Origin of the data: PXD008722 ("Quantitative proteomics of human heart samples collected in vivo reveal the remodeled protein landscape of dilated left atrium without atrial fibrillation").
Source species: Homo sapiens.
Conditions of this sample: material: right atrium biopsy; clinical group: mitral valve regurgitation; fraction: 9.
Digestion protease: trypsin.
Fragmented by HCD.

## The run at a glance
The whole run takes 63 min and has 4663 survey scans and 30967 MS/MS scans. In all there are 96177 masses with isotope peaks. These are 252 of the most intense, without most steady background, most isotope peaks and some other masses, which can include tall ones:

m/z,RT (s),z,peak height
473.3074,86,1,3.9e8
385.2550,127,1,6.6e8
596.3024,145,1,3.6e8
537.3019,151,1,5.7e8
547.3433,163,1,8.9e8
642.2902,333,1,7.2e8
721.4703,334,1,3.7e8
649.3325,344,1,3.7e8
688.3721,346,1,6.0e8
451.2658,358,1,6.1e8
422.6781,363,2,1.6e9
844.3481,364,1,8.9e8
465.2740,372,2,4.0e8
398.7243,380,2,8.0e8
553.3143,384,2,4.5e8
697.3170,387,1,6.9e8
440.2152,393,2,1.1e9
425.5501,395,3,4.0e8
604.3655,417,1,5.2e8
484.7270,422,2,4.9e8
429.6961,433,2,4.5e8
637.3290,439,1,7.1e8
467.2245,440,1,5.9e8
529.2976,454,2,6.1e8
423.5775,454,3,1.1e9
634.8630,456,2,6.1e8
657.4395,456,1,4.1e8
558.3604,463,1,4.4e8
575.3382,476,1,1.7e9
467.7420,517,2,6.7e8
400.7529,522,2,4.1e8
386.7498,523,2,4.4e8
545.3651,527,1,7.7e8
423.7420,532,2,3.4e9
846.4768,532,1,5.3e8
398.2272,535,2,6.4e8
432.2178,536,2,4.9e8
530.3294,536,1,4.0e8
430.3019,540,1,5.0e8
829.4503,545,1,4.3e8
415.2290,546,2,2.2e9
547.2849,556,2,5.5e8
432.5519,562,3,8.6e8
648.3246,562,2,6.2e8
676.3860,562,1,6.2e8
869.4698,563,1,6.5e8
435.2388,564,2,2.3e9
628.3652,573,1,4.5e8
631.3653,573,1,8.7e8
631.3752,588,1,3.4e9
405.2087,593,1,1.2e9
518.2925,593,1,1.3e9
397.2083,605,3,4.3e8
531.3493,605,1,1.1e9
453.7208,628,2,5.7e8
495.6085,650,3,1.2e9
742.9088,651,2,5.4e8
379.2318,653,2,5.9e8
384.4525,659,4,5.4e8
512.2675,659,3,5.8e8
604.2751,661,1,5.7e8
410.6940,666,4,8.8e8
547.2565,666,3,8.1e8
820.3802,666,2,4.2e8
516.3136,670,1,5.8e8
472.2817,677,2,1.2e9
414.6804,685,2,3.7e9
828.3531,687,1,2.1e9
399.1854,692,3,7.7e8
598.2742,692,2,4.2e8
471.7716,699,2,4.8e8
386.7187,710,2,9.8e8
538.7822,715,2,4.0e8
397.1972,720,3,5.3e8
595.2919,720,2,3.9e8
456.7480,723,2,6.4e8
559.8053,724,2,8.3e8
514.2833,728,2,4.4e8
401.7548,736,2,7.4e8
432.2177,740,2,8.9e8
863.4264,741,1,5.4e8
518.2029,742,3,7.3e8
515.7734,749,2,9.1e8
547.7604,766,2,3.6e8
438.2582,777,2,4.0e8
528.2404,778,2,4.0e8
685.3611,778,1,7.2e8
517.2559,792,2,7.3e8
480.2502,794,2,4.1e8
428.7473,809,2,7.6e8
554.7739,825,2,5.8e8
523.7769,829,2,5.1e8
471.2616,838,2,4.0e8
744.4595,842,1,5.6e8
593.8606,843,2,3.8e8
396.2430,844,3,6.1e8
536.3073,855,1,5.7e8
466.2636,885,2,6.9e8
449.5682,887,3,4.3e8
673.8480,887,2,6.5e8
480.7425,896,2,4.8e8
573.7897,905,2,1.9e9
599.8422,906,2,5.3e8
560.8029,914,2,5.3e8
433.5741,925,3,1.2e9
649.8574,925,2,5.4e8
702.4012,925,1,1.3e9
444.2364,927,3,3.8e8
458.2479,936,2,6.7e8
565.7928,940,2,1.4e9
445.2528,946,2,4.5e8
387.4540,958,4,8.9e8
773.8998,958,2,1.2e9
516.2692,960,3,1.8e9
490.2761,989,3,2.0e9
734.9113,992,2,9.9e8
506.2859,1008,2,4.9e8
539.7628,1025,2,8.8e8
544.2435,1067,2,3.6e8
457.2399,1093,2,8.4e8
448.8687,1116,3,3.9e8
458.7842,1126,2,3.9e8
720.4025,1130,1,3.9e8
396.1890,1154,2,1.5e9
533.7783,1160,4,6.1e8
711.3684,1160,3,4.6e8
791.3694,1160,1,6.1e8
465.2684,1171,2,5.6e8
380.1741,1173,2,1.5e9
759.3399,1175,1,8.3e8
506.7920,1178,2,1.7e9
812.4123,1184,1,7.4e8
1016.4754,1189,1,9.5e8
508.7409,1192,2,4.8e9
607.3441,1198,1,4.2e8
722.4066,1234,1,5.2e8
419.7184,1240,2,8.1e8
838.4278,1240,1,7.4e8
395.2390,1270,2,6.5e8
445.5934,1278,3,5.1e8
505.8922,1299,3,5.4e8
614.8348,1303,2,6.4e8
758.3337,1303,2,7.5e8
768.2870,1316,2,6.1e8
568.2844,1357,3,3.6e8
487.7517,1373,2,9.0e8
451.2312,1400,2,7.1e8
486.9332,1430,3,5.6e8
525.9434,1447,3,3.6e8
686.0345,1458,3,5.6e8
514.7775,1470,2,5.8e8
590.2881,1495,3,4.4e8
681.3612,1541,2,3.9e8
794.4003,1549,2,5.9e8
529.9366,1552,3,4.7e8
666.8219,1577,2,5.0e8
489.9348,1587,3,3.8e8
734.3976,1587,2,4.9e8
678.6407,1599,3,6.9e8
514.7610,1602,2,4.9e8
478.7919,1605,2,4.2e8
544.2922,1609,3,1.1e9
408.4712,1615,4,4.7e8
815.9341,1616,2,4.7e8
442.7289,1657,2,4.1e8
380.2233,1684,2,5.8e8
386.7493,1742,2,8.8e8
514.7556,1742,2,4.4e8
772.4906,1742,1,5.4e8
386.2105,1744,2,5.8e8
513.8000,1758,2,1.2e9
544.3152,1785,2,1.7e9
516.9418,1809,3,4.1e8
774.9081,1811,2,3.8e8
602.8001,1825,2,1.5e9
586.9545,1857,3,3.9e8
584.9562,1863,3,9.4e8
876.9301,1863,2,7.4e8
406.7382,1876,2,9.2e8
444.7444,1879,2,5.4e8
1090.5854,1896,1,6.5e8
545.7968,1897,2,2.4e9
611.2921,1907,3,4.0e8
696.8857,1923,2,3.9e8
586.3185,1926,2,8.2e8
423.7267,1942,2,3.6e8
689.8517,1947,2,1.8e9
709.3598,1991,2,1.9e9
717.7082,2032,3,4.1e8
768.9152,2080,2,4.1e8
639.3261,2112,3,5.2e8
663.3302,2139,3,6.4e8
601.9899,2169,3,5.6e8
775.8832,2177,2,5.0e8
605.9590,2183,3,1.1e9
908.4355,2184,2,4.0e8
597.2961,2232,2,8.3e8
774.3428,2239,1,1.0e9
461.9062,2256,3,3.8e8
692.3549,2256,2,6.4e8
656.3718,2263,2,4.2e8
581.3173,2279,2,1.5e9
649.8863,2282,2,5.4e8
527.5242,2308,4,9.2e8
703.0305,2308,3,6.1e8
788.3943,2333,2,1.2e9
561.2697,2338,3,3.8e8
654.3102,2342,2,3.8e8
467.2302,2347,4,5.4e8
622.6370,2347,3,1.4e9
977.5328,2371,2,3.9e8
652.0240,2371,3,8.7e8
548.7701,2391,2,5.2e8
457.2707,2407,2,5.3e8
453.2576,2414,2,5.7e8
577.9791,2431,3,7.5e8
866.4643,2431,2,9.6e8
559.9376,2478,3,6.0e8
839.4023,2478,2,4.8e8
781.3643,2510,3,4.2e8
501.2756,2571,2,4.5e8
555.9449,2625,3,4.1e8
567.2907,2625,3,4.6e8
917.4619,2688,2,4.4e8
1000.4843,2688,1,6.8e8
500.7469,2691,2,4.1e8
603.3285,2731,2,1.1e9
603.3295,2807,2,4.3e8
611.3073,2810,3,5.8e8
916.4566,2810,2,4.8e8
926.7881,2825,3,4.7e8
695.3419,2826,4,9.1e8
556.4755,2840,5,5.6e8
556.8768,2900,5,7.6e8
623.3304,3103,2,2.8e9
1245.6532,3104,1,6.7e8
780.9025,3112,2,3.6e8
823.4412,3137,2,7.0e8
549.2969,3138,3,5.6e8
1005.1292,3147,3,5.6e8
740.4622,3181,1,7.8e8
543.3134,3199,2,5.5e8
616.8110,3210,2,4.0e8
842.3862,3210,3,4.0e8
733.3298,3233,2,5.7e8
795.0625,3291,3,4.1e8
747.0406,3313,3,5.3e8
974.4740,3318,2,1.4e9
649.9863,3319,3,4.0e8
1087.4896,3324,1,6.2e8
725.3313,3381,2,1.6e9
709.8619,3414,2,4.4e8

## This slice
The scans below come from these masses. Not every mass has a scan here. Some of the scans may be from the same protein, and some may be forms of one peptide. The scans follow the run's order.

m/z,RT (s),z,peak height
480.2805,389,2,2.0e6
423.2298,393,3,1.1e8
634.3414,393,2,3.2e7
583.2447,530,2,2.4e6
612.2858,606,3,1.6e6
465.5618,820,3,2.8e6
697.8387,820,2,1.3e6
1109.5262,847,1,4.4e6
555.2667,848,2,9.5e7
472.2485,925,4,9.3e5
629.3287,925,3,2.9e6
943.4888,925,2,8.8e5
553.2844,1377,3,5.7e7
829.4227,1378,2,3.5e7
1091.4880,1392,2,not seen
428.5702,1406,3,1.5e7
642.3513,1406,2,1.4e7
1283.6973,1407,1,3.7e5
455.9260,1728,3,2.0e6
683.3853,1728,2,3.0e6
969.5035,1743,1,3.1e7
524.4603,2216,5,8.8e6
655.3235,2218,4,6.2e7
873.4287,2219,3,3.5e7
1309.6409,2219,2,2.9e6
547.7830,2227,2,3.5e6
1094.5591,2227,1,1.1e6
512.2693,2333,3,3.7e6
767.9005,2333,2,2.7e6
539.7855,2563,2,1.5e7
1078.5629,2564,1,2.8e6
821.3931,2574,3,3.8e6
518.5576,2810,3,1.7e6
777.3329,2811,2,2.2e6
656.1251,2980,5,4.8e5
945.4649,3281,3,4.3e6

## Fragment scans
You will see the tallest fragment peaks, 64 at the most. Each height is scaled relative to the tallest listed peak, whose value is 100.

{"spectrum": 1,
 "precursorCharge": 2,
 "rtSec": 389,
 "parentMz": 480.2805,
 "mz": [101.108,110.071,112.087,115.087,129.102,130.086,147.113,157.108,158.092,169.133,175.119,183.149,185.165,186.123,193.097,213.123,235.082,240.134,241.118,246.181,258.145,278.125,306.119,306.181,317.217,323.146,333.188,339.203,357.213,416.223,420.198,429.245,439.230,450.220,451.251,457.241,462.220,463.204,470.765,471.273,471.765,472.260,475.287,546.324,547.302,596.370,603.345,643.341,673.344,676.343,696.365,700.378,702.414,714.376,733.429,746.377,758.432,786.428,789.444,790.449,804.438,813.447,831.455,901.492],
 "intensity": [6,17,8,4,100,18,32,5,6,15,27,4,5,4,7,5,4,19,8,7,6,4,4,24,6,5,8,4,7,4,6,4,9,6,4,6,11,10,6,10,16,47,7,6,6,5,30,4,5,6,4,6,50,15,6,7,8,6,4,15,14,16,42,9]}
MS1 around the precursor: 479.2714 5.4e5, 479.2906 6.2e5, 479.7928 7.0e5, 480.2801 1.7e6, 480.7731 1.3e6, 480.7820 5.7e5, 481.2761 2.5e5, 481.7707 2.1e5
Peak assignments:
y1 +K 147.113
y2 +V 246.181
y3 +A 317.217
y5 +GT 475.287
y6 +A 546.324
y7 +G 603.345
y8 +V 702.414
y9 +E 831.455
b2 +KE 258.145
b3 +V 357.213
b7 643.341
b8 +A 714.376
b9 +V 813.447
y1-H2O 129.102
y1-NH3 130.086
b2-H2O 240.134
b2-NH3 241.118
b3-H2O 339.203
b8-H2O 696.365
a1 101.108
precursor-H2O²⁺ 471.273
precursor-NH3²⁺ 471.765
Rank 1: KEVGAGTAVK
Confidence: 0.99
Protein: Nebulette (NEBL, O76041)

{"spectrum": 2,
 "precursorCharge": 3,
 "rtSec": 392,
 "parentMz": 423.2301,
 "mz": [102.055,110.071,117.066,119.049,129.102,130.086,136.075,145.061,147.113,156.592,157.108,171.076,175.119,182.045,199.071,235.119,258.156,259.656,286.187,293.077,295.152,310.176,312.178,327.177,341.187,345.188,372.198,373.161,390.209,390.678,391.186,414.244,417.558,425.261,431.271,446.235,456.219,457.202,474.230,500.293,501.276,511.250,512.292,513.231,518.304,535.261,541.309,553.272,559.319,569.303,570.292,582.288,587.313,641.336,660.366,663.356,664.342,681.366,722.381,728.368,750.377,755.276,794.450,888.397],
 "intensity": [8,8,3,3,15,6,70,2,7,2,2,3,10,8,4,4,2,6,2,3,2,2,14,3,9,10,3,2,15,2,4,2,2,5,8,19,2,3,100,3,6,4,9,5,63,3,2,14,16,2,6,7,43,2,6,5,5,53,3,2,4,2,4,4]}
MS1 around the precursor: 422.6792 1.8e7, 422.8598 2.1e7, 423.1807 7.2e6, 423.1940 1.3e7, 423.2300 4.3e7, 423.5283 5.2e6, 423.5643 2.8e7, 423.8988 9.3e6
Peak assignments:
y1 +K 147.113
y3 +QR 431.271
y4 +S 518.304
y4²⁺ 259.656
y5 +Y 681.366
y5²⁺ 341.187
y6 +I 794.450
b2 +RT 258.156
b3 +S 345.188
b4 +E 474.230
b5 +I 587.313
b6 +Y 750.377
y1-H2O 129.102
y1-NH3 130.086
y2-NH3 286.187
y3-NH3 414.244
y4-H2O 500.293
y4-NH3 501.276
y5-H2O 663.356
y5-NH3 664.342
b3-H2O 327.177
b4-H2O 456.219
b4-NH3 457.202
b5-H2O 569.303
b5-NH3 570.292
a4 446.235
a5 559.319
a6 722.381
precursor-NH3³⁺ 417.558
int(SQR) 372.198
int(YSQR) 535.261
E immonium 102.055
Y immonium 136.075
Rank 1: RTSEIYSQRK
Confidence: 0.99
Protein: Nebulette (NEBL, O76041)

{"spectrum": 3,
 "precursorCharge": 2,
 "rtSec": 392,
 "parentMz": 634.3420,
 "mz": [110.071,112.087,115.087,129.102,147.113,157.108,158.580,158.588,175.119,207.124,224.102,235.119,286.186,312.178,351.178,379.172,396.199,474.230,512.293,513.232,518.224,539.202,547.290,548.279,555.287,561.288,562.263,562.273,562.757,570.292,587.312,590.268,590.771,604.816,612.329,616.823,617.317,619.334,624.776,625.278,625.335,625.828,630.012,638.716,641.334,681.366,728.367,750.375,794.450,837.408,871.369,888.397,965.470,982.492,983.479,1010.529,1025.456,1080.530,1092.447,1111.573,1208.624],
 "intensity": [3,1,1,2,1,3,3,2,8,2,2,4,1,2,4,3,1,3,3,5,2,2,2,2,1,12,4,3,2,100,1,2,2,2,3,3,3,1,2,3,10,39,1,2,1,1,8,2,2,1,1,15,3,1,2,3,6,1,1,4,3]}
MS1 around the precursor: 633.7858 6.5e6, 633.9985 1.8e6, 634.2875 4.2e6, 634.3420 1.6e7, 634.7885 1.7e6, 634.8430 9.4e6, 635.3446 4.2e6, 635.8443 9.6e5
The same neutral mass as scan 2, at another charge and at about the same time. The peaks in common include that scan's b4, b5, b6, y1, y5 and y6.
Peak assignments:
y1 +K 147.113
y5 681.366
y6 +I 794.450
y8 +SE 1010.529
y9 +T 1111.573
b4 474.230
b5 +I 587.312
b6 +Y 750.375
b7 +S 837.408
b8 +Q 965.470
b9²⁺ +R 561.288
y1-H2O 129.102
y2-NH3 286.186
b5-NH3 570.292
precursor-H2O²⁺ 625.335
precursor-NH3²⁺ 625.828
R-NH3 immonium 112.087
Rank 1: RTSEIYSQRK
Confidence: 0.99
Protein: Nebulette (NEBL, O76041)
Likely co-fragmented peptide: SGPHC(cam)SESIHR (2+, m/z 633.79): y1 175.119, y2 312.178, b4 379.172, y4 512.293, b5 539.202, y5 641.334, y6 728.367, y7 888.397, y8 1025.456, b10 1092.447

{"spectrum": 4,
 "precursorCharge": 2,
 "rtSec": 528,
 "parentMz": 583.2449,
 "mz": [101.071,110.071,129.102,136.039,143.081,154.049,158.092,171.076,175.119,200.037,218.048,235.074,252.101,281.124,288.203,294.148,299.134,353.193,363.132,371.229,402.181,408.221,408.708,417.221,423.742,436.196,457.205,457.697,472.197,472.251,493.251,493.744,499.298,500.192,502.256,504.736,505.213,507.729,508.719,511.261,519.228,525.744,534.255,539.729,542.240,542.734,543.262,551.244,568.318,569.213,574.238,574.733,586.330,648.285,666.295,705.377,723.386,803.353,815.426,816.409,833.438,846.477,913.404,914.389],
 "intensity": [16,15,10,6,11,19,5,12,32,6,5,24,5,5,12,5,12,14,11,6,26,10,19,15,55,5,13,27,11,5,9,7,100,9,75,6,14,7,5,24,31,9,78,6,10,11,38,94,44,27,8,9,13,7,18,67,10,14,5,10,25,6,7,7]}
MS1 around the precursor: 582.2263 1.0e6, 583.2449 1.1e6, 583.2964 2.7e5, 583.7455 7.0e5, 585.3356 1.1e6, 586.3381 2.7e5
Peak assignments:
y1 +R 175.119
y2 +L 288.203
y4 +PN 499.298
y5 +S(ph) 666.295
y6 +H 803.353
y6²⁺ 402.181
y8²⁺ +M(ox)Q 539.729
b2 +SM(ox) 235.074
b3 +Q 363.132
b4 +H 500.192
y1-NH3 158.092
y5-H3PO4 568.318
y5-H2O 648.285
y6-H3PO4 705.377
y6-H3PO4²⁺ 353.193
y7-H3PO4 833.438
y7-H2O 913.404
y7-NH3 914.389
y7-H3PO4²⁺ 417.221
y7-H2O²⁺ 457.205
y7-NH3²⁺ 457.697
y8-CH4SO²⁺ 507.729
b2-CH4SO 171.076
b3-CH4SO 299.134
b4-CH4SO 436.196
b5-H3PO4 569.213
a4 472.197
precursor-H3PO4²⁺ 534.255
precursor-CH4SO²⁺ 551.244
precursor-H2O²⁺ 574.238
precursor-NH3²⁺ 574.733
Q immonium 101.071
H immonium 110.071
Rank 1: SM(ox)QHS(ph)PNLR
Confidence: 0.99
Protein: Nebulette (NEBL, O76041)

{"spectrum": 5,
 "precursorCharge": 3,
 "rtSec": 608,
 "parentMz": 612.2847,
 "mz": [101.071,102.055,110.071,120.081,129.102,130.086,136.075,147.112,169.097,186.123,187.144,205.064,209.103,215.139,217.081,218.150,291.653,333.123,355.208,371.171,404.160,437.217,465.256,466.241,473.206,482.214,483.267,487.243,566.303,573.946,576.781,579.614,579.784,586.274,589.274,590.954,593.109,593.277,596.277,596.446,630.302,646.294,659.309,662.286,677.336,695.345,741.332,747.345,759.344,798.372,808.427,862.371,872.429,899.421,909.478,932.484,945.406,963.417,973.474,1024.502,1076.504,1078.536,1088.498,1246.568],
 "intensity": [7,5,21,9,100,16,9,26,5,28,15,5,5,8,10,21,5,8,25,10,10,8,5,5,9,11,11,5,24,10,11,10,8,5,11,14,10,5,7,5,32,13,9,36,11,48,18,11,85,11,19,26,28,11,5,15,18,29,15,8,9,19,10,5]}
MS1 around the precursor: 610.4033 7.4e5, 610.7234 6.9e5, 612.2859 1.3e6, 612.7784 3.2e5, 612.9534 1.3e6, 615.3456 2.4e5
Peak assignments:
y1 +K 147.112
y2 +A 218.150
y3 +H 355.208
y4 +Q 483.267
y5 +M(ox) 630.302
y6 +E 759.344
y7 +L 872.429
y8 +T 973.474
y8²⁺ 487.243
y9 +D 1088.498
y11 +GT 1246.568
y12²⁺ +A 659.309
y16³⁺ 593.277
b2 +GK 186.123
b6 589.274
b7 +G 646.294
b8 +T 747.345
b9 +D 862.371
b10 +T 963.417
b10²⁺ 482.214
b11 +L 1076.504
y1-H2O 129.102
y1-NH3 130.086
y4-H2O 465.256
y4-NH3 466.241
y5-CH4SO 566.303
y6-CH4SO 695.345
y6-H2O 741.332
y6-H2O²⁺ 371.171
y7-CH4SO 808.427
y8-CH4SO 909.478
y9-CH4SO 1024.502
y10-H2O²⁺ 586.274
b2-NH3 169.097
b9-CH4SO 798.372
b10-CH4SO 899.421
b10-H2O 945.406
b10-H2O²⁺ 473.206
precursor-CH4SO³⁺ 590.954
int(TL-CO) 187.144
int(GM(ox)) 205.064
int(HA) 209.103
int(TL) 215.139
int(TD) 217.081
int(GM(ox)Q) 333.123
int(GM(ox)QA) 404.160
Q immonium 101.071
E immonium 102.055
H immonium 110.071
Rank 1: GKGM(ox)QAGTDTLEM(ox)QHAK
Confidence: 0.99
Protein: Nebulette (NEBL, O76041)

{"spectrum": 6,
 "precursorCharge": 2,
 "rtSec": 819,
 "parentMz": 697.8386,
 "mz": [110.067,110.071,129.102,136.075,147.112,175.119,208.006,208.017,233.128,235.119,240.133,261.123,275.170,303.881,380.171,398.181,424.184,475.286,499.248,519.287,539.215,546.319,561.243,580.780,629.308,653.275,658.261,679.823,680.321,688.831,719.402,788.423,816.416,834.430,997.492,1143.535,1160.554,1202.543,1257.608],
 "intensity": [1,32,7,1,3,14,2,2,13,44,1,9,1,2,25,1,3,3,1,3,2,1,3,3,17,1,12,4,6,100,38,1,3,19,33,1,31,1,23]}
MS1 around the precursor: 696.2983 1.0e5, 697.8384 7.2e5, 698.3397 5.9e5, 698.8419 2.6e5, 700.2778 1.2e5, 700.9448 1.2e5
Peak assignments:
y1 +R 175.119
y4 +SKE 519.287
y6 +SI 719.402
y7 +N(deam) 834.430
y8 +Y 997.492
y8²⁺ 499.248
y9 +Y 1160.554
y9²⁺ 580.780
y10 +P 1257.608
y10²⁺ 629.308
b2 +HP 235.119
b3 +Y 398.181
b4 +Y 561.243
y7-H2O 816.416
y9-NH3 1143.535
b3-H2O 380.171
b5-H2O 658.261
b10-H2O 1202.543
precursor-H2O²⁺ 688.831
int(PY-CO) 233.128
int(PY) 261.123
int(PYY) 424.184
int(PYYN(deam)) 539.215
H immonium 110.071
Y immonium 136.075
Rank 1: HPYYN(deam)SISKER
Confidence: 0.99
Protein: Phosphoglycerate mutase 2 (PGAM2, P15259)

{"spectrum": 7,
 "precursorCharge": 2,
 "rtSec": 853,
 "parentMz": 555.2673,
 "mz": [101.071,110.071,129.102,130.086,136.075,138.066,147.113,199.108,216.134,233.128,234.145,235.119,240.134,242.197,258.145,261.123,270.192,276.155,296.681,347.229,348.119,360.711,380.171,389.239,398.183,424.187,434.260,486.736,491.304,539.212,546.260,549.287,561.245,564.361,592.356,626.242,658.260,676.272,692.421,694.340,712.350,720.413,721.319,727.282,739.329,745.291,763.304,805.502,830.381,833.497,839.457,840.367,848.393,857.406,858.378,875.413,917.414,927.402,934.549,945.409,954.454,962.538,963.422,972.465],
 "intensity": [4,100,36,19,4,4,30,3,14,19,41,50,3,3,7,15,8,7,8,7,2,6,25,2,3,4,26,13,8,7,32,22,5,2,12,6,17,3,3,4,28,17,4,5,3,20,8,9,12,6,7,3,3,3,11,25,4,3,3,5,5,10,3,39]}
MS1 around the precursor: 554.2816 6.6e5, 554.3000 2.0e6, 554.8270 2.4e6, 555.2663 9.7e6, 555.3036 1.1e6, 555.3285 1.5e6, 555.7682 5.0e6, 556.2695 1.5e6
Compared with scan 6, this peptide measures about 285.14 Da lighter. Recurring here: scan 6's b2, b3 and b4. Moved by the same mass: that scan's y4 to 234.145 (y2 here), y6 to 434.260 (y4 here), y7 to 549.287 (y5 here), y8 to 712.350 (y6 here), y9 to 875.413 (y7 here).
Peak assignments:
y1 +K 147.113
y2 +S 234.145
y3 +I 347.229
y4 +S 434.260
y5 +N(deam) 549.287
y6 +Y 712.350
y7 +Y 875.413
y8 +P 972.465
y8²⁺ 486.736
b2 +HP 235.119
b3 +Y 398.183
b4 +Y 561.245
b5 +N(deam) 676.272
b6 +S 763.304
b8 +IS 963.422
y1-H2O 129.102
y1-NH3 130.086
y2-H2O 216.134
y6-H2O 694.340
y7-H2O 857.406
y8-H2O 954.454
b3-H2O 380.171
b5-H2O 658.260
b6-H2O 745.291
b7-H2O 858.378
b8-H2O 945.409
precursor-H2O²⁺ 546.260
int(PY-CO) 233.128
int(PY) 261.123
int(PYY) 424.187
int(PYYN(deam)) 539.212
int(PYYN(deam)S) 626.242
int(PYYN(deam)SI) 739.329
H immonium 110.071
Y immonium 136.075
Rank 1: HPYYN(deam)SISK
Confidence: 0.99
Protein: Phosphoglycerate mutase 2 (PGAM2, P15259)

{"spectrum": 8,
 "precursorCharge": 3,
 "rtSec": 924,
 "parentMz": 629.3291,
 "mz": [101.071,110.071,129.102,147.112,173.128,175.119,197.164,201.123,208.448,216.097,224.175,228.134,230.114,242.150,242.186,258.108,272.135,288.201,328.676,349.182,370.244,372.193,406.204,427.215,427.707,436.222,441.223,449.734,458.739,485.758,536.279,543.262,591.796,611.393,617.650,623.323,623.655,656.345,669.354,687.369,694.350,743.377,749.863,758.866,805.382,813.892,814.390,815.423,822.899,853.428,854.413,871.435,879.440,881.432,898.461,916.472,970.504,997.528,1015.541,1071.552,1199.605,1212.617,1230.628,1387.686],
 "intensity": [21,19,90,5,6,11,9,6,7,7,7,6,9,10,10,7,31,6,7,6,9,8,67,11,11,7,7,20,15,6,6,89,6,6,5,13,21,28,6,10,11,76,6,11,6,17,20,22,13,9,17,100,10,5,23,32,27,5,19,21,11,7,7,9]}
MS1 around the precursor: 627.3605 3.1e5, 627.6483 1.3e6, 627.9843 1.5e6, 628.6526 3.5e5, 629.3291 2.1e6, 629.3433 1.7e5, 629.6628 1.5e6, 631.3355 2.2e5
Peak assignments:
y1 +R 175.119
y3 +SS 349.182
y4 +G 406.204
y5 +H 543.262
y5²⁺ 272.135
y6 +L 656.345
y6²⁺ 328.676
y7 +S 743.377
y7²⁺ 372.193
y8 +Q 871.435
y8²⁺ 436.222
y9 +V 970.504
y9²⁺ 485.758
y10 +T 1071.552
y10²⁺ 536.279
y11 +Q 1199.605
y13 +ST 1387.686
y13²⁺ 694.350
y14²⁺ +E 758.866
y15²⁺ +Q 822.899
y16²⁺ +L 879.440
b2 +KL 242.186
b3 +Q 370.244
b6 +EST 687.369
b7 +Q 815.423
b8 +T 916.472
b8²⁺ 458.739
b9 +V 1015.541
b11 +QS 1230.628
y8-H2O 853.428
y8-NH3 854.413
y8-H2O²⁺ 427.215
y8-NH3²⁺ 427.707
y11-NH3²⁺ 591.796
y14-H2O²⁺ 749.863
y15-H2O²⁺ 813.892
y15-NH3²⁺ 814.390
b2-H2O 224.175
b6-H2O 669.354
b8-H2O 898.461
b8-H2O²⁺ 449.734
b9-H2O 997.528
b11-H2O 1212.617
precursor-H2O³⁺ 623.323
precursor-NH3³⁺ 623.655
int(TV-CO) 173.128
int(TV) 201.123
int(QS) 216.097
int(VQ) 228.134
int(TQ) 230.114
int(LQ) 242.150
int(QE) 258.108
Q immonium 101.071
H immonium 110.071
Rank 1: KLQESTQTVQSLHGSSR
Confidence: 0.99
Protein: Serine/threonine-protein kinase MRCK beta (CDC42BPB, Q9Y5S2)

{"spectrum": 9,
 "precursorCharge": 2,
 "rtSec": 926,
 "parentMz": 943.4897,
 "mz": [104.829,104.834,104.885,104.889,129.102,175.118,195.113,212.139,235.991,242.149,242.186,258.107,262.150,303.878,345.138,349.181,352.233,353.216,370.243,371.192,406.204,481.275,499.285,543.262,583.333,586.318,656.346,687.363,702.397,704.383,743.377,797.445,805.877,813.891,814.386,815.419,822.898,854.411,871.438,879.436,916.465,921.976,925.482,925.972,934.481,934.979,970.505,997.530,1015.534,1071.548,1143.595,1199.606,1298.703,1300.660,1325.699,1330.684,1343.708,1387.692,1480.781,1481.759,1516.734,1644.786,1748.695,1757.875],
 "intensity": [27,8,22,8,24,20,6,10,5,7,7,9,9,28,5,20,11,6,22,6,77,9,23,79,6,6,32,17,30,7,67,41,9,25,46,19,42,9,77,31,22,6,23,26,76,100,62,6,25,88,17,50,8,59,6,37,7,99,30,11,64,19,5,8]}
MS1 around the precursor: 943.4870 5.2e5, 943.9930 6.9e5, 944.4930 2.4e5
Same neutral mass as scan 8, at another charge and at about the same time. Recurring here: that scan's y7, y8, y9, y10, y11, y13, y15²⁺ and y16²⁺.
Peak assignments:
y1 +R 175.118
y2 +S 262.150
y3 +S 349.181
y4 +G 406.204
y5 +H 543.262
y6 +L 656.346
y7 +S 743.377
y8 +Q 871.438
y9 +V 970.505
y10 +T 1071.548
y11 +Q 1199.606
y12 +T 1300.660
y13 +S 1387.692
y14 +E 1516.734
y15 +Q 1644.786
y15²⁺ 822.898
y16 +L 1757.875
y16²⁺ 879.436
b2 +KL 242.186
b3 +Q 370.243
b4 +E 499.285
b5 +S 586.318
b6 +T 687.363
b7 +Q 815.419
b8 +T 916.465
b9 +V 1015.534
b10 +Q 1143.595
b12 +SL 1343.708
b13 +H 1480.781
y8-NH3 854.411
y15-H2O²⁺ 813.891
y15-NH3²⁺ 814.386
b3-H2O 352.233
b3-NH3 353.216
b4-H2O 481.275
b9-H2O 997.530
b12-H2O 1325.699
precursor-H2O²⁺ 934.481
precursor-NH3²⁺ 934.979
int(LQ) 242.149
int(QE) 258.107
int(QES) 345.138
int(LQE) 371.192
Rank 1: KLQESTQTVQSLHGSSR
Confidence: 0.99
Protein: Serine/threonine-protein kinase MRCK beta (CDC42BPB, Q9Y5S2)

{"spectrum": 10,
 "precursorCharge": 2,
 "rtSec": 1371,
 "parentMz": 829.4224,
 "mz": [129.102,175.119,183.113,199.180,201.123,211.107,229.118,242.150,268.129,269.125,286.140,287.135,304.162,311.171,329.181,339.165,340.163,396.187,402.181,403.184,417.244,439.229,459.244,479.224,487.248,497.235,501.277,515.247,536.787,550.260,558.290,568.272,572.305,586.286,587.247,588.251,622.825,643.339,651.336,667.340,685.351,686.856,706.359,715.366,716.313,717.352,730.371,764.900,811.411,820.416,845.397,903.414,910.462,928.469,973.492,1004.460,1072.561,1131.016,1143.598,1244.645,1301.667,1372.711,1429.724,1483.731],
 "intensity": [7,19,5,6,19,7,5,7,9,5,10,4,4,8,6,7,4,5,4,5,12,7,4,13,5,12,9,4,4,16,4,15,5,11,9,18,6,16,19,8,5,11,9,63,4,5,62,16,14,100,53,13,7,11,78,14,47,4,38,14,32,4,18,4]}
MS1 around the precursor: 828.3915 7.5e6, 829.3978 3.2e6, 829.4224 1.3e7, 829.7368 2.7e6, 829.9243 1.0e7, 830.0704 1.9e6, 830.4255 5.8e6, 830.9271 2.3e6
Peak assignments:
y1 +R 175.119
y2 +E 304.162
y3 +I 417.244
y5 +PE 643.339
y6 +S 730.371
y7 +D 845.397
y8 +K 973.492
y8²⁺ 487.248
y9 +V 1072.561
y9²⁺ 536.787
y10 +A 1143.598
y10²⁺ 572.305
y11 +T 1244.645
y11²⁺ 622.825
y12 +G 1301.667
y12²⁺ 651.336
y13 +A 1372.711
y13²⁺ 686.856
y14 +G 1429.724
y14²⁺ 715.366
y15²⁺ +V 764.900
b2 +EV 229.118
b3 +G 286.140
b6 +AGT 515.247
b7 +A 586.286
b8 +V 685.351
b10 +KD 928.469
b15 1483.731
y2-NH3 287.135
y14-H2O²⁺ 706.359
b2-H2O 211.107
b3-H2O 268.129
b4-H2O 339.165
b5-H2O 396.187
b6-H2O 497.235
b7-H2O 568.272
b8-H2O 667.340
b10-H2O 910.462
a2 201.123
a7 558.290
precursor-H2O²⁺ 820.416
int(GTAV) 329.181
Rank 1: EVGAGTAVKDSPEIER
Confidence: 0.99
Protein: Nebulette (NEBL, O76041)

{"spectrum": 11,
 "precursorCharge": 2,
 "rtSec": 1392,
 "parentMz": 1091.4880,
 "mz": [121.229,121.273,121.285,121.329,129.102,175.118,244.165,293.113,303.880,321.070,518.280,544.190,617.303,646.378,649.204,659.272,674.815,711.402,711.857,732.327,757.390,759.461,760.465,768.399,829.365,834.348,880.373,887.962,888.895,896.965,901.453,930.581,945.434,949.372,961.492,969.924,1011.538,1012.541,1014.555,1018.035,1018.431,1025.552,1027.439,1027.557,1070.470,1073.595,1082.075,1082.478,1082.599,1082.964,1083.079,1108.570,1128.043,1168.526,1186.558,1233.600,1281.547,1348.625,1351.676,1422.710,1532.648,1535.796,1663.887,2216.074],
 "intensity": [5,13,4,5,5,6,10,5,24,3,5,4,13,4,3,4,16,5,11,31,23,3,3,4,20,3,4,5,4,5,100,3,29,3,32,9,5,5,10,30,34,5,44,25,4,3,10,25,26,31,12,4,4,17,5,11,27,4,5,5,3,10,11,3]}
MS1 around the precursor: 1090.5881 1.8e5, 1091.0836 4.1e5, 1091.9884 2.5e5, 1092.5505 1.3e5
Peak assignments:
y5 711.402
y9 1233.600
y9²⁺ 617.303
y10 +D 1348.625
y10²⁺ 674.815
y11²⁺ +D 732.327
y14²⁺ +PTD 888.895
y15²⁺ +L 945.434
b2 +YE 293.113
b7 834.348
b8 +D 949.372
b16²⁺ 1018.431
y1-H2O 129.102
y14-NH3²⁺ 880.373
precursor-H2O²⁺ 1082.478
precursor-NH3²⁺ 1082.964
int(PTDDD) 544.190
Rank 1: YELPTDDDTYEEHRRDK
Confidence: 0.90
Protein: E3 ubiquitin-protein ligase RNF181 (RNF181, Q9P0P0)

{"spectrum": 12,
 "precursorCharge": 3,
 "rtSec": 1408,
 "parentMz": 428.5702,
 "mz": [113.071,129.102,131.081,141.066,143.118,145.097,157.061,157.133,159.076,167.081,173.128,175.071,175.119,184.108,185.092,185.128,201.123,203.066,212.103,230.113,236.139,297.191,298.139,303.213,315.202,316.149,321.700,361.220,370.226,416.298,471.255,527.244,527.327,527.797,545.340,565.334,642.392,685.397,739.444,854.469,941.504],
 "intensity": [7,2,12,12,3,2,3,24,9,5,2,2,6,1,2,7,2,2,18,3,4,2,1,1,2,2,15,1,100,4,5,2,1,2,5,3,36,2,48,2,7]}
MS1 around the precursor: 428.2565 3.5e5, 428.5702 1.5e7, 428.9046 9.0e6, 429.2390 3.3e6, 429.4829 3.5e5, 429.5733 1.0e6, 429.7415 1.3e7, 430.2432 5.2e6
Peak assignments:
y1 +R 175.119
y2 +K 303.213
y3 +L 416.298
y4 +E 545.340
y5 +P 642.392
y5²⁺ 321.700
y6 +P 739.444
y6²⁺ 370.226
y7 +D 854.469
y8 +S 941.504
y8²⁺ 471.255
y9²⁺ +I 527.797
b2 +GT 159.076
b3 +A 230.113
y4-H2O 527.327
y6-H2O²⁺ 361.220
b2-H2O 141.066
b3-H2O 212.103
b6-H2O 527.244
a2 131.081
int(AI-CO) 157.133
int(IS-CO) 173.128
int(SD-CO) 175.071
int(AI) 185.128
int(IS) 201.123
int(SD) 203.066
int(ISD-H2O) 298.139
int(ISD) 316.149
int(PPELK) 565.334
Rank 1: GTAISDPPELKR
Confidence: 0.99
Protein: Nebulette (NEBL, O76041)

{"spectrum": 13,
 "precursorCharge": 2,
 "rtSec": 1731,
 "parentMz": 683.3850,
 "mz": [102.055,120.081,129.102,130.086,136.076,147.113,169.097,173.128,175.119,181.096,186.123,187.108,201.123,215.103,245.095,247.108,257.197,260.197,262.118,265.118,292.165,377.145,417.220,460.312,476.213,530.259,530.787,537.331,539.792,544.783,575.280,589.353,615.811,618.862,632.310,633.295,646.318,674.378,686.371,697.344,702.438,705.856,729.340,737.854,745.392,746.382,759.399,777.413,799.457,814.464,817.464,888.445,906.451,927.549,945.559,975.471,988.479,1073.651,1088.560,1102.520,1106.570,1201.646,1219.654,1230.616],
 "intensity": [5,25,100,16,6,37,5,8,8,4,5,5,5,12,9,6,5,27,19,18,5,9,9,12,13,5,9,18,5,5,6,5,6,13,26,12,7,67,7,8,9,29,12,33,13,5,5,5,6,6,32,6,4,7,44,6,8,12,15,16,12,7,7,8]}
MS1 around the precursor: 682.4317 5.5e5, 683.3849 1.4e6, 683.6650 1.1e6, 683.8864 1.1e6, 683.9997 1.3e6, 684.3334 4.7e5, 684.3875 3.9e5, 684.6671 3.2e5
Peak assignments:
y1 +K 147.113
y2 +I 260.197
y4 +SI 460.312
y5 +E 589.353
y6 +L 702.438
y7 +D 817.464
y8 +K 945.559
y9 +K 1073.651
y9²⁺ 537.331
y10²⁺ +Y 618.862
b6 777.413
b7 +E 906.451
b9 +SI 1106.570
b10 +I 1219.654
y1-H2O 129.102
y1-NH3 130.086
y7-H2O 799.457
y8-H2O 927.549
b5-H2O 646.318
b6-H2O 759.399
b7-H2O 888.445
b8-H2O 975.471
b9-H2O 1088.560
b9-H2O²⁺ 544.783
b10-H2O 1201.646
a1 102.055
a2 265.118
precursor-H2O²⁺ 674.378
int(SI-CO) 173.128
int(SI) 201.123
int(KK) 257.197
int(YK) 292.165
Y immonium 136.076
Rank 1: EYKKDLESIIK
Confidence: 0.99
Protein: Nebulette (NEBL, O76041)

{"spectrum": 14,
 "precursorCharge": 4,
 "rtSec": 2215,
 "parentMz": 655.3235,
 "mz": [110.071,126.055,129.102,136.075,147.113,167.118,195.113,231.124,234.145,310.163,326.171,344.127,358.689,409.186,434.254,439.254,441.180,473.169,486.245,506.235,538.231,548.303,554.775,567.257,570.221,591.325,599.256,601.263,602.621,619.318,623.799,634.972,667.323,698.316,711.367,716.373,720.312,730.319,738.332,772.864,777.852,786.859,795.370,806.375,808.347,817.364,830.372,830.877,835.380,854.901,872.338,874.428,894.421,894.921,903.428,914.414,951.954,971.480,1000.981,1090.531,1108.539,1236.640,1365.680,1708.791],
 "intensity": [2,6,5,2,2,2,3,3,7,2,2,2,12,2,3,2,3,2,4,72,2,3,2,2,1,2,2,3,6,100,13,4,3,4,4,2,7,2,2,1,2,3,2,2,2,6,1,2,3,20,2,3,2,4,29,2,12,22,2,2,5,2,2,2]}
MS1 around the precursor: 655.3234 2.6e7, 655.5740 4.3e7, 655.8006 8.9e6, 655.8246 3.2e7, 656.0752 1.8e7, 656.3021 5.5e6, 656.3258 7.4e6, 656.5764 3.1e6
Peak assignments:
y1 +K 147.113
y2 +S 234.145
y5 +NSI 548.303
y6 +Y 711.367
y7 +Y 874.428
y8 +P 971.480
y8²⁺ 486.245
y9 +H 1108.539
y9²⁺ 554.775
y10 +K 1236.640
y11 +E 1365.680
y13²⁺ +MD 806.375
y14 +P 1708.791
y14²⁺ 854.901
y15²⁺ +P 903.428
y15³⁺ 602.621
y16²⁺ +P 951.954
y16³⁺ 634.972
y17³⁺ +P 667.323
b4 506.235
b5 +I 619.318
b5²⁺ 310.163
b6 +P 716.373
b6²⁺ 358.689
y1-H2O 129.102
y9-H2O 1090.531
y15-H2O²⁺ 894.421
y15-NH3²⁺ 894.921
a5 591.325
int(PP-CO) 167.118
int(PP) 195.113
int(DIP) 326.171
int(PMD) 344.127
int(PPMD) 441.180
int(PMDE) 473.169
int(PYYN) 538.231
int(PPMDE) 570.221
int(PMDEK) 601.263
int(PPMDEK) 698.316
H immonium 110.071
Y immonium 136.075
Rank 1: RSFDIPPPPMDEKHPYYNSISK
Confidence: 0.99
Protein: Phosphoglycerate mutase 2 (PGAM2, P15259)

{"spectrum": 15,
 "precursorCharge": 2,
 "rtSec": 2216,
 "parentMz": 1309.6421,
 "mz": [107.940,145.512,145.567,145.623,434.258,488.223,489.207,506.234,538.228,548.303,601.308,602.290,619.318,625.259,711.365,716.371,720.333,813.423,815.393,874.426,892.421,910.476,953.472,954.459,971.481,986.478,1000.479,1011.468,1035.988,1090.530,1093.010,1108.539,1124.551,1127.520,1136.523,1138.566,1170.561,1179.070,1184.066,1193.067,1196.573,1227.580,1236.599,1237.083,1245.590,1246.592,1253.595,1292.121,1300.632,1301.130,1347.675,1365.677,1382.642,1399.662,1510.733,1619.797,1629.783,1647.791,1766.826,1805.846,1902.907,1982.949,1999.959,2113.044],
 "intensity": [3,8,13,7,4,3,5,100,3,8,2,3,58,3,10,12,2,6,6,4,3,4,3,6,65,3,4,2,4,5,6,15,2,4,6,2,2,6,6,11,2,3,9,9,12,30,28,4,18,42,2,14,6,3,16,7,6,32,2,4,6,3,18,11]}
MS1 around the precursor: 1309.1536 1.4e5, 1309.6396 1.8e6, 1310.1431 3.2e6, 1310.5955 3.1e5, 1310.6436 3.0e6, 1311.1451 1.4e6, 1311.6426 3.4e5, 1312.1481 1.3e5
Same neutral mass as scan 14, at another charge and at about the same time. The peaks in common include scan 14's b5, b6, y5, y6, y7, y8, y9 and y11.
Peak assignments:
y4 434.258
y5 +N 548.303
y6 +Y 711.365
y7 +Y 874.426
y8 +P 971.481
y9 +H 1108.539
y11 +EK 1365.677
y15 1805.846
y16 +P 1902.907
y17 +P 1999.959
y17²⁺ 1000.479
y18 +I 2113.044
b4 506.234
b5 +I 619.318
b6 +P 716.371
b7 +P 813.423
b8 +P 910.476
b10 +PM 1138.566
b11 +D 1253.595
b12 +E 1382.642
b13 +K 1510.733
b14 +H 1647.791
b16²⁺ +PY 954.459
b17²⁺ +Y 1035.988
b18²⁺ +N 1093.010
b19²⁺ +S 1136.523
b20²⁺ +I 1193.067
y8-H2O 953.472
y9-H2O 1090.530
y11-H2O 1347.675
y20-H2O²⁺ 1179.070
b4-H2O 488.223
b4-NH3 489.207
b5-H2O 601.308
b5-NH3 602.290
b14-H2O 1629.783
b14-H2O²⁺ 815.393
b19-H2O²⁺ 1127.520
b20-H2O²⁺ 1184.066
b21-H2O²⁺ 1227.580
a14 1619.797
precursor-H2O²⁺ 1300.632
precursor-NH3²⁺ 1301.130
int(PYYN) 538.228
int(PYYNS) 625.259
Rank 1: RSFDIPPPPMDEKHPYYNSISK
Confidence: 0.99
Protein: Phosphoglycerate mutase 2 (PGAM2, P15259)

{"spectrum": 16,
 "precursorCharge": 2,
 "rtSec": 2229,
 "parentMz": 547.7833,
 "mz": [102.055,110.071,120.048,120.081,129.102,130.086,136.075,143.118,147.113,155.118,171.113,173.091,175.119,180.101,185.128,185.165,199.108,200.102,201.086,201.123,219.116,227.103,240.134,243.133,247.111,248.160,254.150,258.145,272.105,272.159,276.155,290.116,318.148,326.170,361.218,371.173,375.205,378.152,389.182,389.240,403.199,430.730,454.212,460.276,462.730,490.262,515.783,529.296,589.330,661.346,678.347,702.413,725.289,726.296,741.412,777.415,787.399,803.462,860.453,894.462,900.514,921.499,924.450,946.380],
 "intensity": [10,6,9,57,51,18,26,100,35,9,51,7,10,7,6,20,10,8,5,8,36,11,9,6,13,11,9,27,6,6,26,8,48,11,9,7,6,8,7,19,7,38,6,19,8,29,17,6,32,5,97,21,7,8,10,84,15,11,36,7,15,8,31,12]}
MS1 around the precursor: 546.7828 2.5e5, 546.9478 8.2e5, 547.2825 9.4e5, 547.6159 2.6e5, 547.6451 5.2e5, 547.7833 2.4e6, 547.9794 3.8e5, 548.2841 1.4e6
Peak assignments:
y1 +K 147.113
y2 +E 276.155
y3 +I 389.240
y4 +A 460.276
y6 +MS 678.347
y7 +V 777.415
y8 +M(ox) 924.450
y8²⁺ 462.730
b2 +GL 171.113
b3 +M(ox) 318.148
y1-H2O 129.102
y1-NH3 130.086
y2-H2O 258.145
y5-H2O 529.296
y8-CH4SO 860.453
y8-CH4SO²⁺ 430.730
y8-NH3²⁺ 454.212
b3-CH4SO 254.150
a2 143.118
precursor-CH4SO²⁺ 515.783
int(AI) 185.128
int(M(ox)V-CO) 219.116
int(IE) 243.133
int(M(ox)V) 247.111
int(MSA-H2O) 272.105
int(SAI) 272.159
int(MSA) 290.116
int(M(ox)VM) 378.152
int(VMSA) 389.182
int(MSAI) 403.199
E immonium 102.055
Rank 1: GLM(ox)VMSAIEK
Confidence: 0.99
Protein: Iron-sulfur cluster transfer protein NUBPL (NUBPL, Q8TB37)

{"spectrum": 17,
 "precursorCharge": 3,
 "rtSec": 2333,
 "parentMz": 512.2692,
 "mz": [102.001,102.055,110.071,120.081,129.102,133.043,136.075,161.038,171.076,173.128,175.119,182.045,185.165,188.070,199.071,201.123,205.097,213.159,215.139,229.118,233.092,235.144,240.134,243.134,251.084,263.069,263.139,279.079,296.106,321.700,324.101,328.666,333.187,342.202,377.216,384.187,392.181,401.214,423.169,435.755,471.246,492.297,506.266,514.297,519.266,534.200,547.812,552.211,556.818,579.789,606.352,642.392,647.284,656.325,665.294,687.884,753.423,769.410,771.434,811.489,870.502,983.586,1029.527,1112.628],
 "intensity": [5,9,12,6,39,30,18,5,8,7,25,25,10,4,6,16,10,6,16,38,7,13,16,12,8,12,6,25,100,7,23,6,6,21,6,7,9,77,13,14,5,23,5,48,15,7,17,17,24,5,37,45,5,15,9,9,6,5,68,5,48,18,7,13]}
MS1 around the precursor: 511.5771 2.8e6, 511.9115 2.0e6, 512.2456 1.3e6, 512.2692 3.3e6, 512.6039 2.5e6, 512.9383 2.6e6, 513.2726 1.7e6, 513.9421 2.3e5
Peak assignments:
y1 +R 175.119
y3 +PE 401.214
y4 +L 514.297
y5 +K 642.392
y5²⁺ 321.700
y6 +E 771.434
y7 +V 870.502
y7²⁺ 435.755
y8 +I 983.586
y8²⁺ 492.297
y9 +E 1112.628
y9²⁺ 556.818
y10²⁺ +V 606.352
y11²⁺ +Y 687.884
b2 +C(cam)Y 324.101
b3 +V 423.169
b4 +E 552.211
b5 +I 665.294
y3-NH3 384.187
y6-H2O 753.423
y6-H2O²⁺ 377.216
y9-H2O²⁺ 547.812
b4-H2O 534.200
b5-H2O 647.284
a1 133.043
a2 296.106
precursor-H2O³⁺ 506.266
int(IV-CO) 185.165
int(VE-CO) 201.123
int(IV) 213.159
int(EI-CO) 215.139
int(VE) 229.118
int(YV-CO) 235.144
int(EI) 243.134
int(YV) 263.139
int(VEI) 342.202
int(YVE) 392.181
int(EIVE) 471.246
E immonium 102.055
Y immonium 136.075
Rank 1: C(cam)YVEIVEKLPER
Confidence: 0.99
Protein: Inactive ADP-ribosyltransferase ARH2 (ADPRHL1, Q8NDY3)
Likely co-fragmented peptide: DM(ox)LESTAIHWASR (3+, m/z 511.58): b2 263.069, y3 333.187, y4 519.266, y5 656.325, y6 769.410

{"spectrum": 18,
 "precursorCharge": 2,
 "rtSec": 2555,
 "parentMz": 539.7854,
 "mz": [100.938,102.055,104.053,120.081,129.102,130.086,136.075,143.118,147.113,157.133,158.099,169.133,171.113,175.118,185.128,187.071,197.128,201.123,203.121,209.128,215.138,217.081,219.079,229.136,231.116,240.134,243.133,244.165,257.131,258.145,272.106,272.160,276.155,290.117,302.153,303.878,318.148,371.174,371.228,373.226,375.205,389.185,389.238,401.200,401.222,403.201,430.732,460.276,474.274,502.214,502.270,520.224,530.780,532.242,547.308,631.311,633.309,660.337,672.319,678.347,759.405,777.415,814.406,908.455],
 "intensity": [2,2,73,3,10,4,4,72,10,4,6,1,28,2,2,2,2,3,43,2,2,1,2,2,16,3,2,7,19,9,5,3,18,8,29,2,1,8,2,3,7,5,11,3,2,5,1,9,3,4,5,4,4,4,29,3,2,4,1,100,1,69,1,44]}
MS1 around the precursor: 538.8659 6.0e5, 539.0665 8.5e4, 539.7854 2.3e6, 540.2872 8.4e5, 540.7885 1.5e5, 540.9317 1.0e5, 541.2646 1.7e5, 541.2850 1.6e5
Compared with scan 16, the neutral mass is about 16.00 Da lighter. The peaks in common include that scan's b2, y1, y2, y3, y4, y6 and y7. Shifted by that mass: scan 16's b3 to 302.153, y8 to 908.455.
Peak assignments:
y1 +K 147.113
y2 +E 276.155
y3 +I 389.238
y4 +A 460.276
y5 +S 547.308
y6 +M 678.347
y7 +V 777.415
y8 +M 908.455
b2 +GL 171.113
b3 +M 302.153
b4 +V 401.222
y1-H2O 129.102
y1-NH3 130.086
y2-H2O 258.145
y3-H2O 371.228
y6-H2O 660.337
y7-H2O 759.405
y9-H2O²⁺ 502.270
b7-H2O 672.319
a2 143.118
a4 373.226
precursor-H2O²⁺ 530.780
int(AI-CO) 157.133
int(AI) 185.128
int(MV-CO) 203.121
int(IE-CO) 215.138
int(MS) 219.079
int(MV) 231.116
int(IE) 243.133
int(MSA-H2O) 272.106
int(SAI) 272.160
int(MSA) 290.117
int(VMS) 318.148
int(VMSA) 389.185
int(SAIE) 401.200
int(MSAI) 403.201
E immonium 102.055
M immonium 104.053
Rank 1: GLMVMSAIEK
Confidence: 0.99
Protein: Iron-sulfur cluster transfer protein NUBPL (NUBPL, Q8TB37)

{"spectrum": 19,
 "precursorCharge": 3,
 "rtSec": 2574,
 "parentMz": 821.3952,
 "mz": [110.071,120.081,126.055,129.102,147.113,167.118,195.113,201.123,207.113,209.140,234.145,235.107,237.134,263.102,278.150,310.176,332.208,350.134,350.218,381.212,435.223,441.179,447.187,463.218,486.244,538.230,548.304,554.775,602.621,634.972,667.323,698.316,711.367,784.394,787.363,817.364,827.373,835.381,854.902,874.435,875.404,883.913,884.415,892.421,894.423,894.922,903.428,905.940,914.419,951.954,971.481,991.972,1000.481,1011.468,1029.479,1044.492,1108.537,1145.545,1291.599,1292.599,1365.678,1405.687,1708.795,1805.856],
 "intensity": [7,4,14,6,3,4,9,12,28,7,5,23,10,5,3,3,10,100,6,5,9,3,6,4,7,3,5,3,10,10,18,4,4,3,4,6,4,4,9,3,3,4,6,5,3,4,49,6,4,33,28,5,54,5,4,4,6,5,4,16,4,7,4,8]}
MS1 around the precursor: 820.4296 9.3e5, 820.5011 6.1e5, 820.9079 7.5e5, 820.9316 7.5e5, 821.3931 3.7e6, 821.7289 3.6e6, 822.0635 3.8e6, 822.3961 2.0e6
Against scan 14, this peptide measures about 156.10 Da lighter. The peaks in common include scan 14's y8²⁺, y9, y9²⁺, y11, y14, y14²⁺, y15²⁺ and y16²⁺. Shifted by that mass: scan 14's b4 to 350.134 (b3 here), b5 to 463.218 (b4 here).
Peak assignments:
y1 +K 147.113
y2 +S 234.145
y5 +NSI 548.304
y6 +Y 711.367
y7 +Y 874.435
y8 +P 971.481
y8²⁺ 486.244
y9 +H 1108.537
y9²⁺ 554.775
y11 +EK 1365.678
y14 +PMD 1708.795
y14²⁺ 854.902
y15 +P 1805.856
y15²⁺ 903.428
y16²⁺ +P 951.954
y17²⁺ +P 1000.481
b2 +SF 235.107
b3 +D 350.134
b4 +I 463.218
y1-H2O 129.102
y15-H2O²⁺ 894.423
y15-NH3²⁺ 894.922
y17-NH3²⁺ 991.972
a2 207.113
a4 435.223
int(PP-CO) 167.118
int(PP) 195.113
int(SI) 201.123
int(FD) 263.102
int(YYN) 441.179
int(PYYN) 538.230
int(PPMDEK) 698.316
H immonium 110.071
F immonium 120.081
Rank 1: SFDIPPPPMDEKHPYYNSISK
Confidence: 0.99
Protein: Phosphoglycerate mutase 2 (PGAM2, P15259)

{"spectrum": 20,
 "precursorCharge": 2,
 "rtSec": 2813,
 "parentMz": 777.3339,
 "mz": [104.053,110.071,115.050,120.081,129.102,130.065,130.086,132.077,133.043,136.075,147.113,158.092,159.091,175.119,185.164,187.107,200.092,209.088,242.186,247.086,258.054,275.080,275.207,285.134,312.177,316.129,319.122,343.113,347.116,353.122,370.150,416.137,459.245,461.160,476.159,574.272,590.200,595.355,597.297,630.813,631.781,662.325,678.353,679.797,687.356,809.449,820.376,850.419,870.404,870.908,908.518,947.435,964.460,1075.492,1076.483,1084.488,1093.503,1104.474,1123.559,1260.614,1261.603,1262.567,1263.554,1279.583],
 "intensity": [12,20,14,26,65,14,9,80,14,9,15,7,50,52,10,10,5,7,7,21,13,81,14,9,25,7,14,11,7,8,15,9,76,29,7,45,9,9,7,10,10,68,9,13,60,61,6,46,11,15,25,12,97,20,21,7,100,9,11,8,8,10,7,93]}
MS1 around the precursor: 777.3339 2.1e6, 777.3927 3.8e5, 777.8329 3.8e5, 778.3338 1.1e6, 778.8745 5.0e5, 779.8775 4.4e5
Peak assignments:
y1 +R 175.119
y2 +H 312.177
y3 +F 459.245
y4 +D 574.272
y5 +L 687.356
y6 +Y 850.419
y7 +N 964.460
y8 +Q(deam) 1093.503
y9 +W 1279.583
b2 +NC(cam) 275.080
b3 +W 461.160
b4 +Q(deam) 590.200
y1-NH3 158.092
y7-NH3 947.435
y8-H2O 1075.492
y8-NH3 1076.483
y9-NH3 1262.567
y9-NH3²⁺ 631.781
b2-NH3 258.054
a2 247.086
int(FH) 285.134
int(WQ(deam)) 316.129
int(C(cam)W-CO) 319.122
int(C(cam)W) 347.116
int(C(cam)WQ(deam)) 476.159
H immonium 110.071
F immonium 120.081
C(cam) immonium 133.043
Y immonium 136.075
W immonium 159.091
Rank 1: NC(cam)WQ(deam)NYLDFHR
Confidence: 0.99
Protein: Cytochrome c oxidase subunit 6B1 (COX6B1, P14854)

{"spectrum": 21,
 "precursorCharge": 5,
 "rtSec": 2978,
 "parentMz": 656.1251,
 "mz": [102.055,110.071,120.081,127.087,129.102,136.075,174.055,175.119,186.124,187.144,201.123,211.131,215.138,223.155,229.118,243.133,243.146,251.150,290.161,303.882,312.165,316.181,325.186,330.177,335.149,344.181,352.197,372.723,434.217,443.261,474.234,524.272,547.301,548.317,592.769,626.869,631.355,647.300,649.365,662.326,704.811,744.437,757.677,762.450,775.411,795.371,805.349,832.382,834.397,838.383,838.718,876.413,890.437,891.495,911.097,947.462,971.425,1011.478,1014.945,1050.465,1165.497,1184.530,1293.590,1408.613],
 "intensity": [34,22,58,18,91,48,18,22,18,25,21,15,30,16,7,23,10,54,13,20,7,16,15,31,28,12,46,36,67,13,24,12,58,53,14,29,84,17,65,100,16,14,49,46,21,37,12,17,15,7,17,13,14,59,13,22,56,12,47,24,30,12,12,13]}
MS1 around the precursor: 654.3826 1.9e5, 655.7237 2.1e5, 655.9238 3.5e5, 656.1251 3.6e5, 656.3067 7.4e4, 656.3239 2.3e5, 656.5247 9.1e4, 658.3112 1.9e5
Peak assignments:
y1 +R 175.119
y2 +C(cam) 335.149
y3 +V 434.217
y4 +I 547.301
y5 +D 662.326
y6 +L 775.411
y7 +D 890.437
y8 +C(cam) 1050.465
y9 +D 1165.497
y10 +K 1293.590
y10²⁺ 647.300
y11 +D 1408.613
y11²⁺ 704.811
y15²⁺ 971.425
y16²⁺ +S 1014.945
y19³⁺ +GGK 757.677
y20³⁺ +L 795.371
y21³⁺ +E 838.383
b2 +HL 251.150
b3 +T 352.197
b5 +PV 548.317
b6 +T 649.365
b6²⁺ 325.186
b7 +L 762.450
b8 +E 891.495
b6-H2O 631.355
b6-H2O²⁺ 316.181
b7-H2O 744.437
b7-H2O²⁺ 372.723
a2 223.155
int(GK) 186.124
int(LT-CO) 187.144
int(VT) 201.123
int(LT) 215.138
int(ID) 229.118
int(LE) 243.133
int(GGK) 243.146
int(GGKS) 330.177
int(TLE) 344.181
E immonium 102.055
H immonium 110.071
Y immonium 136.075
y21³⁺ M+1 838.718
Rank 1: HLTPVTLELGGKSPC(cam)YIDKDC(cam)DLDIVC(cam)R selected as M+2
Confidence: 0.99
Protein: Aldehyde dehydrogenase family 3 member A2 (ALDH3A2, P51648)

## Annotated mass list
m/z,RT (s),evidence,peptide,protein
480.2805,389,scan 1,KEVGAGTAVK,NEBL
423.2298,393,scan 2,RTSEIYSQRK,NEBL
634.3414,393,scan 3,RTSEIYSQRK,NEBL
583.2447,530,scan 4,SM(ox)QHS(ph)PNLR,NEBL
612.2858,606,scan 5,GKGM(ox)QAGTDTLEM(ox)QHAK,NEBL
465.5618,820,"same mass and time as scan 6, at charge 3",HPYYN(deam)SISKER,PGAM2
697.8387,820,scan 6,HPYYN(deam)SISKER,PGAM2
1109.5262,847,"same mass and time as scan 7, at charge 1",HPYYN(deam)SISK,PGAM2
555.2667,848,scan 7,HPYYN(deam)SISK,PGAM2
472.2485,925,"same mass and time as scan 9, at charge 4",KLQESTQTVQSLHGSSR,CDC42BPB
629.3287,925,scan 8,KLQESTQTVQSLHGSSR,CDC42BPB
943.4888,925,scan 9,KLQESTQTVQSLHGSSR,CDC42BPB
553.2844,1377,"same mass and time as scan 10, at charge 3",EVGAGTAVKDSPEIER,NEBL
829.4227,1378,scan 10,EVGAGTAVKDSPEIER,NEBL
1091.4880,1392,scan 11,YELPTDDDTYEEHRRDK,RNF181
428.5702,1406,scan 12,GTAISDPPELKR,NEBL
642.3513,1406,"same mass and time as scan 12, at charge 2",GTAISDPPELKR,NEBL
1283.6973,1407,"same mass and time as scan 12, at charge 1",GTAISDPPELKR,NEBL
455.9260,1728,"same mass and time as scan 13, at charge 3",EYKKDLESIIK,NEBL
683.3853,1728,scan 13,EYKKDLESIIK,NEBL
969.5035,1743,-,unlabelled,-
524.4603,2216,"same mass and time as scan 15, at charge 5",RSFDIPPPPMDEKHPYYNSISK,PGAM2
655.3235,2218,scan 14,RSFDIPPPPMDEKHPYYNSISK,PGAM2
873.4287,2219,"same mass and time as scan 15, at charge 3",RSFDIPPPPMDEKHPYYNSISK,PGAM2
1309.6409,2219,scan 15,RSFDIPPPPMDEKHPYYNSISK,PGAM2
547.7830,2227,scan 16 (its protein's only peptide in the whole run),GLM(ox)VMSAIEK,NUBPL (rests on one peptide)
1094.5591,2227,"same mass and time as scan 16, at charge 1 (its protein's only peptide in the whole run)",GLM(ox)VMSAIEK,NUBPL (rests on one peptide)
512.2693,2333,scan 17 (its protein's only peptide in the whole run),C(cam)YVEIVEKLPER,ADPRHL1 (rests on one peptide)
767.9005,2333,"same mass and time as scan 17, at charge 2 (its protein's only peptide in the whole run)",C(cam)YVEIVEKLPER,ADPRHL1 (rests on one peptide)
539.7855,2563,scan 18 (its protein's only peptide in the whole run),GLMVMSAIEK,NUBPL (rests on one peptide)
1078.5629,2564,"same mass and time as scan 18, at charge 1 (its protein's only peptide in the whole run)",GLMVMSAIEK,NUBPL (rests on one peptide)
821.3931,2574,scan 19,SFDIPPPPMDEKHPYYNSISK,PGAM2
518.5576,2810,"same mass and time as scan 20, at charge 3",NC(cam)WQ(deam)NYLDFHR,COX6B1
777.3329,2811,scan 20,NC(cam)WQ(deam)NYLDFHR,COX6B1
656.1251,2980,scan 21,HLTPVTLELGGKSPC(cam)YIDKDC(cam)DLDIVC(cam)R selected as M+2,ALDH3A2
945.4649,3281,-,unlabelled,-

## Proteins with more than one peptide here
- Scans 1, 2, 3, 4, 5, 10, 12 and 13: 7 peptides of Nebulette (NEBL, O76041). These scans cover residues 448-475, 550-559, 597-613, 695-706 and 949-957 of its 1014 residues.
- Scans 6, 7, 14, 15 and 19: 4 peptides of Phosphoglycerate mutase 2 (PGAM2, P15259). These scans cover residues 117-140 of its 253 residues.